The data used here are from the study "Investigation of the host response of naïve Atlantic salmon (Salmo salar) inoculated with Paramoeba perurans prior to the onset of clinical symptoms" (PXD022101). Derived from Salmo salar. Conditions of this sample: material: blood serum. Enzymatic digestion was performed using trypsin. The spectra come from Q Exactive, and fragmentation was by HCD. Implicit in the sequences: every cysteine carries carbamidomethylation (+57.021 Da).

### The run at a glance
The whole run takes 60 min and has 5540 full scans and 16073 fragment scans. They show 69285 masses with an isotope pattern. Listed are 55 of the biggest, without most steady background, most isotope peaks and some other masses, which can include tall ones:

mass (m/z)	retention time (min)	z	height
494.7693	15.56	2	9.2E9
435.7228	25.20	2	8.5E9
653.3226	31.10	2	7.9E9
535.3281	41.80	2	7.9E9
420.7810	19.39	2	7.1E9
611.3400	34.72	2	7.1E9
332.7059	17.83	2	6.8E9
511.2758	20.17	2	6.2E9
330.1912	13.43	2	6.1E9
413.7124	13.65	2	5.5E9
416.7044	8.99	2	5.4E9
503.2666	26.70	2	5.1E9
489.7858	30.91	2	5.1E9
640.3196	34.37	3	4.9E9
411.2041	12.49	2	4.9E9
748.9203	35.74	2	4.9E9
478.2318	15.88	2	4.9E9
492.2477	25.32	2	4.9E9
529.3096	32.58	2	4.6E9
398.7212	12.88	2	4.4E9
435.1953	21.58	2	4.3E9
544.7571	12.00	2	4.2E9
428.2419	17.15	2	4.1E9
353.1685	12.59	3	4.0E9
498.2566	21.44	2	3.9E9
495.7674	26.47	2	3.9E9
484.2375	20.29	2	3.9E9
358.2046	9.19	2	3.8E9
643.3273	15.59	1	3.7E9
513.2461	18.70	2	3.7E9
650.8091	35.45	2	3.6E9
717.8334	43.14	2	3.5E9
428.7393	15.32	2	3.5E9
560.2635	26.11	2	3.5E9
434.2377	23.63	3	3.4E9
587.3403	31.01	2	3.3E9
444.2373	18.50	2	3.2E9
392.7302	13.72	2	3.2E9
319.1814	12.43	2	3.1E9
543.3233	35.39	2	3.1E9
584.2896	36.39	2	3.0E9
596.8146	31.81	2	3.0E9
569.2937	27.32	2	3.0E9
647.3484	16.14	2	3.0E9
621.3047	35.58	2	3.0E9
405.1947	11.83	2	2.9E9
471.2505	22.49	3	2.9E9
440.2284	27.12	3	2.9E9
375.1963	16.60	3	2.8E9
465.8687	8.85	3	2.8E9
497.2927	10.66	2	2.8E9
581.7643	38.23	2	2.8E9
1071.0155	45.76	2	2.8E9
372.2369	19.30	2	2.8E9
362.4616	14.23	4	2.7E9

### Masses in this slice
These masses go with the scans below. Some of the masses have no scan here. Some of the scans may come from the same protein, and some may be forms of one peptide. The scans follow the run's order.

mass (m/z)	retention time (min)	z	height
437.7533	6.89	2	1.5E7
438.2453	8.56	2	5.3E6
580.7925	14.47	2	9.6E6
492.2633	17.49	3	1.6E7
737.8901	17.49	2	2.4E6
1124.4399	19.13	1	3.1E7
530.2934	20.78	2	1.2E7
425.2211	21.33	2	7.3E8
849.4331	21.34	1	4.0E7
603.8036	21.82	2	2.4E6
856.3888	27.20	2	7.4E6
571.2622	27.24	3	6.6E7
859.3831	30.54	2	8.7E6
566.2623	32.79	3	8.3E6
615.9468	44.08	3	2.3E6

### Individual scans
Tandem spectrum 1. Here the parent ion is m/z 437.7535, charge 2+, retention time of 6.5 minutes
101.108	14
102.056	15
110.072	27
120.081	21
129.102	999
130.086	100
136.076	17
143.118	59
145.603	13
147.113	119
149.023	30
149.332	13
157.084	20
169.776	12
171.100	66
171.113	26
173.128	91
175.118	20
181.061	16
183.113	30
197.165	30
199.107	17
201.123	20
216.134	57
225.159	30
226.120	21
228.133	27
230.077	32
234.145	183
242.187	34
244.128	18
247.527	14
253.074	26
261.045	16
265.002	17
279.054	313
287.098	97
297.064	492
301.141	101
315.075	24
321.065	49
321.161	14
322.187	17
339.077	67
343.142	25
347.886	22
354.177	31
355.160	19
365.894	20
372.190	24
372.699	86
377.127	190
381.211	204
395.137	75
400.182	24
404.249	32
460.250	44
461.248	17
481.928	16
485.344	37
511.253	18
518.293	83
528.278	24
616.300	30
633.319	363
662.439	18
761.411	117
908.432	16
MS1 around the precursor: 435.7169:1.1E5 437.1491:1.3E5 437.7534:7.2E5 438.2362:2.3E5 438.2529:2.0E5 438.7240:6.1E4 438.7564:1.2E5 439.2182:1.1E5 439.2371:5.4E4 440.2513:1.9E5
Peak identities: 101.108 imm K | 129.102 y1-H2O | 130.086 y1-NH3 | 147.113 y1 | 216.134 y2-H2O | 225.159 b2-NH3 | 234.145 y2 | 242.187 b2 | 287.098 internal-DNG | 372.190 internal-NGIS | 372.699 y7-NH3(2+) | 381.211 y7(2+) | 400.182 internal-DNGI | 404.249 y4 | 511.253 b5-NH3 | 518.293 y5 | 528.278 b5 | 616.300 y6-NH3 | 633.319 y6 | 761.411 y7
Call: LKDNGISK (prob. 0.99)
Protein: Saxitoxin and tetrodotoxin-binding protein 1 (LOC106611802, A0A1S3SU51)

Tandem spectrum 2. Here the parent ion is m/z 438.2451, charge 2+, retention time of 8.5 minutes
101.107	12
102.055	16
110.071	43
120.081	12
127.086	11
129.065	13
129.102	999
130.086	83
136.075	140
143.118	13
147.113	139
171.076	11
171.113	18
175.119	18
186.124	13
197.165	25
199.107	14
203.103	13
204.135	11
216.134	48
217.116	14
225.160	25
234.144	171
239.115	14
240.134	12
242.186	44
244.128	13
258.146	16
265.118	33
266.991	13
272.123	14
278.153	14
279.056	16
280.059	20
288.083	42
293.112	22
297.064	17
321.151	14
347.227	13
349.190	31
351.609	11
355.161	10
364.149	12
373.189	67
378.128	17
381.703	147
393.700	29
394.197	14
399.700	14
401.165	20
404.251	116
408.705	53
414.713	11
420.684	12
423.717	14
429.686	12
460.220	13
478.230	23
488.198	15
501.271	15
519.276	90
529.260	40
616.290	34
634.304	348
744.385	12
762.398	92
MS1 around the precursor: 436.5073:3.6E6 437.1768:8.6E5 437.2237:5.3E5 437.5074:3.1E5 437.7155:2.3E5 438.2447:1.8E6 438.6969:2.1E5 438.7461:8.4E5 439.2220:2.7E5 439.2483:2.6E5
Relative to scan 1, this peptide measures about 0.98 Da heavier. Shared peaks include scan 1's b2, y1, y2 and y4. Moved by the same mass, divided by the ion's charge: scan 1's b5 to 529.260, y5 to 519.276, y6 to 634.304, y7 to 762.398, y7(2+) to 381.703.
Peak identities: 101.107 imm K | 129.102 y1-H2O | 130.086 y1-NH3 | 143.118 internal-GI-CO | 147.113 y1 | 171.113 internal-GI | 216.134 y2-H2O | 217.116 y2-NH3 | 225.160 b2-NH3 | 234.144 y2 | 240.134 internal-GIS-H2O | 242.186 b2 | 244.128 internal-KD | 258.146 internal-GIS | 288.083 internal-DN[Deamidated]G | 347.227 y3 | 373.189 y7-NH3(2+) | 381.703 y7(2+) | 401.165 internal-DN[Deamidated]GI | 404.251 y4 | 501.271 y5-H2O | 519.276 y5 | 529.260 b5 | 616.290 y6-H2O | 634.304 y6 | 744.385 y7-H2O | 762.398 y7
Call: LKDN[Deamidated]GISK (prob. 0.99)
Protein: Saxitoxin and tetrodotoxin-binding protein 1 (LOC106611802, A0A1S3SU51)

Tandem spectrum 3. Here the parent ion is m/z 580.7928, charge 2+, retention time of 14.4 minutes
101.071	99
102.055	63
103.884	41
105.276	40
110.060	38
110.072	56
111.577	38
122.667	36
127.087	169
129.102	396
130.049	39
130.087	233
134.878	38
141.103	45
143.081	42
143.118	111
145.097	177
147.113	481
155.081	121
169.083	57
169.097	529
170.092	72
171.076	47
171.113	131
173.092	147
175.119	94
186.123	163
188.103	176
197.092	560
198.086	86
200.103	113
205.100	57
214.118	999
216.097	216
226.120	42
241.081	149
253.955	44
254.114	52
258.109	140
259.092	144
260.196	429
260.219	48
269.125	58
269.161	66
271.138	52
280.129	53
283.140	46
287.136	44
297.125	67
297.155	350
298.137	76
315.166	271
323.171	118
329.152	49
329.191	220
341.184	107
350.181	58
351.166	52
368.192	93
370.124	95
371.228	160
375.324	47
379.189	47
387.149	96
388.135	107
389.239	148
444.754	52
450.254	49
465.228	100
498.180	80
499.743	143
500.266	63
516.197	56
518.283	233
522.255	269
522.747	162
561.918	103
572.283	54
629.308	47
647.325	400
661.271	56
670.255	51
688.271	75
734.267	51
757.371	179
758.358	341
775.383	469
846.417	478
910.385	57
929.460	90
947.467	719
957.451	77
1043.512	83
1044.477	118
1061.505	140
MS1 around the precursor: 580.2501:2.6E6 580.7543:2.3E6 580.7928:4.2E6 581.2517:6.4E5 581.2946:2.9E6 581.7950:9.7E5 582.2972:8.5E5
Peak identities: 101.071 imm Q | 102.055 imm E | 129.102 y1-H2O | 130.087 y1-NH3 | 145.097 internal-TA-CO | 147.113 y1 | 155.081 internal-TA-H2O | 173.092 internal-TA | 186.123 a2 | 188.103 internal-NT-CO | 197.092 b2-NH3 | 198.086 internal-NT-H2O | 200.103 internal-AQ | 214.118 b2 | 216.097 internal-NT | 241.081 internal-EE-H2O | 258.109 internal-QE | 259.092 internal-EE | 260.196 y2 | 269.125 internal-NTA-H2O | 287.136 internal-NTA | 297.155 b3-H2O | 298.137 b3-NH3 | 315.166 b3 | 368.192 b4-H2O | 370.124 internal-EEE-H2O | 371.228 y3-H2O | 379.189 y6-H2O(2+) | 387.149 internal-QEE | 388.135 internal-EEE | 389.239 y3 | 465.228 y8-H2O(2+) | 500.266 y4-H2O | 518.283 y4 | 522.255 y9-H2O(2+) | 522.747 y9-NH3(2+) | 572.283 p-NH3(2+) | 629.308 y5-H2O | 647.325 y5 | 757.371 y6-H2O | 758.358 y6-NH3 | 775.383 y6 | 846.417 y7 | 929.460 y8-H2O | 947.467 y8 | 1044.477 y9-NH3 | 1061.505 y9
Call: VNTAQEEELK (prob. 0.99)
Protein: Complement C1q-like protein 2 (LOC106563105, A0A1S3KZ01)

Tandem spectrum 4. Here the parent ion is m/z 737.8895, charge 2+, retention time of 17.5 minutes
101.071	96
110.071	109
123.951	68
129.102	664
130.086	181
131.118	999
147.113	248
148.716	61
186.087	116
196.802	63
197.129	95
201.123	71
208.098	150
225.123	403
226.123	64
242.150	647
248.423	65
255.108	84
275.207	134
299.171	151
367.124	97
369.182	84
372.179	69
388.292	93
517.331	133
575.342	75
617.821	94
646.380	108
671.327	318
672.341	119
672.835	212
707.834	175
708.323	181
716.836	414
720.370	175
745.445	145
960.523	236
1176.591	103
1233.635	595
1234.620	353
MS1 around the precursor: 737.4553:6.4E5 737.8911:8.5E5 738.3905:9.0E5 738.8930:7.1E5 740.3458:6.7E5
Peak identities: 101.071 imm Q | 129.102 y1-H2O | 130.086 y1-NH3 | 147.113 y1 | 186.087 internal-QG | 225.123 b2-NH3 | 242.150 b2 | 275.207 y2 | 299.171 b3 | 369.182 b4-NH3 | 372.179 internal-EEL | 388.292 y3 | 517.331 y4 | 646.380 y5 | 672.341 y12-H2O(2+) | 672.835 y12-NH3(2+) | 745.445 y6 | 960.523 y8 | 1233.635 y11
Call: LQGSESQVEELKK (prob. 0.99)
Protein: Complement C1q-like protein 2 (LOC106563105, A0A1S3KZ01)

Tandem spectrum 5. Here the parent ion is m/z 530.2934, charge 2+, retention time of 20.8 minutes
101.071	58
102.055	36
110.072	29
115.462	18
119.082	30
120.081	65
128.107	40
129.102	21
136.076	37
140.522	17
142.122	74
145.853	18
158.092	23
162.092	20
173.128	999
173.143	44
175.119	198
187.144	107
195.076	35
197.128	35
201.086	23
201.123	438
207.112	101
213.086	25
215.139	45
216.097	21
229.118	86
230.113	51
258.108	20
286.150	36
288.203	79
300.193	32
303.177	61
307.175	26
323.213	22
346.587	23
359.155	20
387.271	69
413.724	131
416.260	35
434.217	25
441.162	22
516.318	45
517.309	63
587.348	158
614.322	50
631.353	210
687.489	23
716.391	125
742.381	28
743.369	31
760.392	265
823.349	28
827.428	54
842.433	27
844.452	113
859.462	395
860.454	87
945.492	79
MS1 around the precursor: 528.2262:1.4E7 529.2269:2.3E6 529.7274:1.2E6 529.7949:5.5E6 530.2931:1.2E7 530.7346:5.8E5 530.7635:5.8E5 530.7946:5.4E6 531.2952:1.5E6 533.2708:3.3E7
Peak identities: 101.071 imm Q | 102.055 imm E | 158.092 y1-NH3 | 173.128 a2 | 175.119 y1 | 187.144 internal-TI-CO | 197.128 internal-TI-H2O | 201.123 b2 | 215.139 internal-TI | 216.097 internal-NT | 229.118 internal-VE | 286.150 y2-NH3 | 300.193 b3 | 303.177 y2 | 307.175 y5-H2O(2+) | 416.260 y3 | 517.309 y4 | 614.322 y5-NH3 | 631.353 y5 | 742.381 y6-H2O | 743.369 y6-NH3 | 760.392 y6 | 842.433 y7-NH3 | 859.462 y7
Call: SIVENTIQR (prob. 0.99)
Protein: Saxitoxin and tetrodotoxin-binding protein 1 (LOC106611802, A0A1S3SU51)

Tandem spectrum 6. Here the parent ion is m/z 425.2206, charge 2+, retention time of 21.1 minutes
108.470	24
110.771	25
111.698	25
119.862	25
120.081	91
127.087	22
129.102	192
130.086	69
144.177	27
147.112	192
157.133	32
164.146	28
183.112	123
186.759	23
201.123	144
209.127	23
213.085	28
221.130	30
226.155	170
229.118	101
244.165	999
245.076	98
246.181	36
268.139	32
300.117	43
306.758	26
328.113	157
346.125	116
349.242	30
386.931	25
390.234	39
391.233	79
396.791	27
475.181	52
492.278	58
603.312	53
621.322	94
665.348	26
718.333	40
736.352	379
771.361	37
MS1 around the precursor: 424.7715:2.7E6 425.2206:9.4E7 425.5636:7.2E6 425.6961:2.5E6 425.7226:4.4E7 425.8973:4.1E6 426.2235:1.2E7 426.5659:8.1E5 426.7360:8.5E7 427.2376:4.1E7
Peak identities: 120.081 imm F | 129.102 y1-H2O | 130.086 y1-NH3 | 147.112 y1 | 201.123 a2 | 226.155 y2-H2O | 229.118 b2 | 244.165 y2 | 245.076 internal-DE | 328.113 internal-DET-H2O | 346.125 internal-DET | 391.233 y3 | 492.278 y4 | 603.312 y5-H2O | 621.322 y5 | 718.333 y6-H2O | 736.352 y6
Call: IDETFPK (prob. 0.99)
Protein: Apolipoprotein C-I (apoc1, A0A1S3N6L4)

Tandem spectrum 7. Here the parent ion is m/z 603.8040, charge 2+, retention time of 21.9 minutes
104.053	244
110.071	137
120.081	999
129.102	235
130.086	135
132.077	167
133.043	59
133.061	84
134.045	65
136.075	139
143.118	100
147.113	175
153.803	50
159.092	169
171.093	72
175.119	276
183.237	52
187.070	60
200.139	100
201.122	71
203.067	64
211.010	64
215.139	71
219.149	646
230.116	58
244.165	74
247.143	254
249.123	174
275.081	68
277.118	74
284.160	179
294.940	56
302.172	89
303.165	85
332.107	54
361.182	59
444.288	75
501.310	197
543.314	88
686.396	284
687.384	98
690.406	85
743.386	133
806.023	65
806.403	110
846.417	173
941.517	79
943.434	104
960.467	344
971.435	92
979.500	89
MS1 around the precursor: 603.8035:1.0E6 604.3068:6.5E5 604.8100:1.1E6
Peak identities: 120.081 imm F | 133.043 imm C(cam) | 175.119 y1 | 219.149 a2 | 247.143 b2 | 275.081 internal-NC | 361.182 b3 | 444.288 y4 | 501.310 y5 | 686.396 y7 | 846.417 y8 | 943.434 y9-NH3 | 960.467 y9
Call: FVNCGQGGLVR (prob. 0.99)
Protein: Cadherin-2 (LOC106599706, A0A1S3R3Q6)

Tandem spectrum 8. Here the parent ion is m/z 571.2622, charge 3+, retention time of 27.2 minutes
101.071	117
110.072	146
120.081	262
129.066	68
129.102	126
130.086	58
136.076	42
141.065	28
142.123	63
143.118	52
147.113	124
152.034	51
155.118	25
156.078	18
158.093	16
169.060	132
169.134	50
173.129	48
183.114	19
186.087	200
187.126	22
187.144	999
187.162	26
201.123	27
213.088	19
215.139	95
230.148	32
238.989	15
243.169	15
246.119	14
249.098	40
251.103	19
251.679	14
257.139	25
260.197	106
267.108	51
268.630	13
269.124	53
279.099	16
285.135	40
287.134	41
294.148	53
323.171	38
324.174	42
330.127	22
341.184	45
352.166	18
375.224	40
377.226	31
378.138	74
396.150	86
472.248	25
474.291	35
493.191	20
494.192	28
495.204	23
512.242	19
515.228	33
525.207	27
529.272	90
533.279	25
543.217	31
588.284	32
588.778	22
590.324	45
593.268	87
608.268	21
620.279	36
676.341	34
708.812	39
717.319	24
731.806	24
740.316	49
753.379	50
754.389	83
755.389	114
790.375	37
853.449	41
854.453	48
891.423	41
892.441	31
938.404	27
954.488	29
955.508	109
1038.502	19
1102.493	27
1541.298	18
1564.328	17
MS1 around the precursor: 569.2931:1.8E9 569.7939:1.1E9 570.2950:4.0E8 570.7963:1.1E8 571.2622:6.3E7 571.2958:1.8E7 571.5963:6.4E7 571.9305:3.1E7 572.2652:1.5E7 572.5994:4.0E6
Peak identities: 101.071 imm Q | 110.072 imm H | 120.081 imm F | 129.102 y1-H2O | 130.086 y1-NH3 | 147.113 y1 | 187.144 a2 | 215.139 b2 | 230.148 y2-CH4SO | 268.630 y4(2+) | 294.148 y2 | 378.138 internal-EEH-H2O | 396.150 internal-EEH | 472.248 y4-CH4SO | 515.228 internal-EHFT | 529.272 y5-CH4SO | 543.217 internal-EEHF | 588.284 y10-CH4SO(2+) | 588.778 b10(2+) | 593.268 y5 | 620.279 y10(2+) | 676.341 y6-CH4SO | 740.316 y12-H2O(2+) | 938.404 y8-NH3 | 1038.502 y9-CH4SO | 1102.493 y9
Call: TIEEHFTNFGNQM[Oxidation]K (prob. 0.99)
Protein: Apolipoprotein C-I (apoc1, A0A1S3N6L4)

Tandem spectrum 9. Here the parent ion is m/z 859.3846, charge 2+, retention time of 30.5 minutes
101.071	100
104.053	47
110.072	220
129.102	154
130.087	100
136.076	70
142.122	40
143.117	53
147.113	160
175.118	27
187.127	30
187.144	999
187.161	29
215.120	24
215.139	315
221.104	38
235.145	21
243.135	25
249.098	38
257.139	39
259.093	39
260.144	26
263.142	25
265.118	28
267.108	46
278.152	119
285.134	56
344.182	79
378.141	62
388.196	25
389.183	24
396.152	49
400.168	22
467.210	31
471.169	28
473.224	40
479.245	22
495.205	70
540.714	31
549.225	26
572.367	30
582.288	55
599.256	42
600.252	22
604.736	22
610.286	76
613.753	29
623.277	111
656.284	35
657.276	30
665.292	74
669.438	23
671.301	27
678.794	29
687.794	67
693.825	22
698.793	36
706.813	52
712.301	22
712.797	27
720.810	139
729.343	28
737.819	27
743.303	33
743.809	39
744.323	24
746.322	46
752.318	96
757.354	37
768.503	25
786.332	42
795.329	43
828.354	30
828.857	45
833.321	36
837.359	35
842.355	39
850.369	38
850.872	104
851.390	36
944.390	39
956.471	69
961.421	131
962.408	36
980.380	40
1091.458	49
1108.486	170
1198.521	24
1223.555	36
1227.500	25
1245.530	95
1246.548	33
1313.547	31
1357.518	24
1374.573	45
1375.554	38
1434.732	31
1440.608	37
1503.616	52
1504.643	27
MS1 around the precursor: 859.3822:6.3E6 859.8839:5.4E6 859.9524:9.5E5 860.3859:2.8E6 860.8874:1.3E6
Peak identities: nothing assigned
Call: unassigned

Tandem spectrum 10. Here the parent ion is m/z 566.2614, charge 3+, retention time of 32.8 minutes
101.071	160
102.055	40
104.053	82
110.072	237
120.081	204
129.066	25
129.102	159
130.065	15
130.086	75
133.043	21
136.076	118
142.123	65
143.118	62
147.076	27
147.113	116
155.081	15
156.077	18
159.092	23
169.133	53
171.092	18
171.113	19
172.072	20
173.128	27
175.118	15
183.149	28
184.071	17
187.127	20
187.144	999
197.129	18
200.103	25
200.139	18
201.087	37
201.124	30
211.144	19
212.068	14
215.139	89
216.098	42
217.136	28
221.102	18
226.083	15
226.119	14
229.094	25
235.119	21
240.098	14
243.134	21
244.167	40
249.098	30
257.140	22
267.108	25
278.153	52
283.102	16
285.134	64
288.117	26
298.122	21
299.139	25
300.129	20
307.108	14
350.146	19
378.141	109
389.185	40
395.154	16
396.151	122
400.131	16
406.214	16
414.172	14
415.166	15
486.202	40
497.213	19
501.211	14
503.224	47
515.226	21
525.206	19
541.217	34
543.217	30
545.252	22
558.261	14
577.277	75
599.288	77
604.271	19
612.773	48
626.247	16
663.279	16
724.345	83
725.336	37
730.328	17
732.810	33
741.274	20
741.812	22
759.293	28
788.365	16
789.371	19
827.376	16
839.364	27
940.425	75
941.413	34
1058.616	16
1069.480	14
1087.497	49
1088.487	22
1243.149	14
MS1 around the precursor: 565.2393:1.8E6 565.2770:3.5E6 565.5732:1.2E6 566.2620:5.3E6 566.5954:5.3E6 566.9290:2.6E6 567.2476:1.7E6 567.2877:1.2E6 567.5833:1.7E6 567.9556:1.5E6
Against scan 8, the neutral mass is about 15.00 Da lighter. Shared peaks include scan 8's b2 and y1. Moved by the same mass, divided by the ion's charge: scan 8's y9 to 1087.497, y10(2+) to 612.773.
Peak identities: 101.071 imm Q | 102.055 imm E | 104.053 imm M | 110.072 imm H | 120.081 imm F | 129.102 y1-H2O | 130.086 y1-NH3 | 147.113 y1 | 172.072 internal-GN | 187.144 a2 | 197.129 b2-H2O | 215.139 b2 | 243.134 internal-IE | 249.098 internal-EH-H2O | 257.140 internal-HF-CO | 267.108 internal-EH | 278.153 y2 | 285.134 internal-HF | 300.129 internal-GNQ | 378.141 internal-EEH-H2O | 389.185 y3-NH3 | 396.151 internal-EEH | 406.214 y3 | 501.211 internal-HFTN[Deamidated] | 503.224 y4-NH3 | 515.226 internal-EHFT | 543.217 internal-EEHF | 577.277 y5 | 604.271 y10-NH3(2+) | 612.773 y10(2+) | 724.345 y6 | 732.810 y12-H2O(2+) | 741.812 y12(2+) | 789.371 y13-H2O(2+) | 839.364 y7 | 940.425 y8 | 1069.480 y9-H2O | 1087.497 y9
Call: TIEEHFTN[Deamidated]FGNQMK (prob. 0.98)
Protein: Apolipoprotein C-I (apoc1, A0A1S3N6L4)

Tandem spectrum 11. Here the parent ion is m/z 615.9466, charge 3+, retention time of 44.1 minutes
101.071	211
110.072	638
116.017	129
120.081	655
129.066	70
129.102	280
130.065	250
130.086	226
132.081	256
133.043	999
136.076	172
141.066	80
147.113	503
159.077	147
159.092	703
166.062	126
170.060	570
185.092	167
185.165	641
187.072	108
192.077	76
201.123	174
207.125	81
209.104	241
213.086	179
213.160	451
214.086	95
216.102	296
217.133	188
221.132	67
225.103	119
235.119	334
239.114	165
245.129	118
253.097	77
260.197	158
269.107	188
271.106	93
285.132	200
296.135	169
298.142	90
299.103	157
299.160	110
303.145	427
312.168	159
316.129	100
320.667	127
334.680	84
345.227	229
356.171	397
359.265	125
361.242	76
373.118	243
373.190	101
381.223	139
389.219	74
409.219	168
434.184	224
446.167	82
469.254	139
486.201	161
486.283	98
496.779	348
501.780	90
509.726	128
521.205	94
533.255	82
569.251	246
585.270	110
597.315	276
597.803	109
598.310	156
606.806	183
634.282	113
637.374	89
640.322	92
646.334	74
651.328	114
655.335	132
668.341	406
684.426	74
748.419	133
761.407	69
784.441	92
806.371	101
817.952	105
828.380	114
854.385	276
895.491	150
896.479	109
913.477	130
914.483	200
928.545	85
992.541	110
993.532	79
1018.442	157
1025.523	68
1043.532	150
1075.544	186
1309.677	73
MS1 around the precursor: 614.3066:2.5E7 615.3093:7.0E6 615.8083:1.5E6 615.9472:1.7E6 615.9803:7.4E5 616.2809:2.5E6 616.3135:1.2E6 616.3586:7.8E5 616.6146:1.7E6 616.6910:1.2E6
Peak identities: 101.071 imm Q | 110.072 imm H | 120.081 imm F | 133.043 imm C(cam) | 209.104 b2 | 285.132 y2-H2O | 299.160 b5(2+) | 303.145 y2 | 334.680 b6(2+) | 356.171 b3 | 373.118 internal-CPD | 373.190 internal-CLV | 389.219 internal-FLQ | 434.184 y3 | 469.254 b4 | 486.201 internal-PDCL | 509.726 y8(2+) | 533.255 y4 | 585.270 internal-PDCLV | 597.315 b5 | 646.334 y5 | 651.328 b6-NH3 | 668.341 b6 | 806.371 y6 | 828.380 b7 | 1018.442 y8
Call: AHFLQACPDCLVMHF (prob. 0.99)
Protein: Saxitoxin and tetrodotoxin-binding protein 1 (LOC106611802, A0A1S3SU51)

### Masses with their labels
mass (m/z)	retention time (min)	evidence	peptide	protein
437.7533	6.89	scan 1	LKDNGISK	Saxitoxin and tetrodotoxin-binding protein 1 (A0A1S3SU51)
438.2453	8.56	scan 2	LKDN[Deamidated]GISK	Saxitoxin and tetrodotoxin-binding protein 1 (A0A1S3SU51)
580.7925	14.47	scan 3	VNTAQEEELK	Complement C1q-like protein 2 (A0A1S3KZ01)
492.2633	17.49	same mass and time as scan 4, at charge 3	LQGSESQVEELKK	Complement C1q-like protein 2 (A0A1S3KZ01)
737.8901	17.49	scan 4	LQGSESQVEELKK	Complement C1q-like protein 2 (A0A1S3KZ01)
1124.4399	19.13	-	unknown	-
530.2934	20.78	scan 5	SIVENTIQR	Saxitoxin and tetrodotoxin-binding protein 1 (A0A1S3SU51)
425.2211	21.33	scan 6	IDETFPK	apoc1
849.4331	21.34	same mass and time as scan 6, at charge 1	IDETFPK	apoc1
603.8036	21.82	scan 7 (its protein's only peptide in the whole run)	FVNCGQGGLVR	Cadherin-2 (A0A1S3R3Q6) (rests on one peptide)
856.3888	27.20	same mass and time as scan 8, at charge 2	TIEEHFTNFGNQM[Oxidation]K	apoc1
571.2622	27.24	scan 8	TIEEHFTNFGNQM[Oxidation]K	apoc1
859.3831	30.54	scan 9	unknown	-
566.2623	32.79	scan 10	TIEEHFTN[Deamidated]FGNQMK	apoc1
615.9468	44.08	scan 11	AHFLQACPDCLVMHF	Saxitoxin and tetrodotoxin-binding protein 1 (A0A1S3SU51)

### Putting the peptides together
- Scans 1, 2, 5 and 11: 3 peptides of Saxitoxin and tetrodotoxin-binding protein 1 (LOC106611802, A0A1S3SU51). These scans cover residues 109-140 of its 207 residues.
- Scans 3 and 4: 2 peptides of Complement C1q-like protein 2 (LOC106563105, A0A1S3KZ01). These scans cover residues 85-107 of its 255 residues.
- Scans 6, 8 and 10: 2 peptides of Apolipoprotein C-I (apoc1, A0A1S3N6L4). These scans cover residues 26-39 and 80-86 of its 87 residues.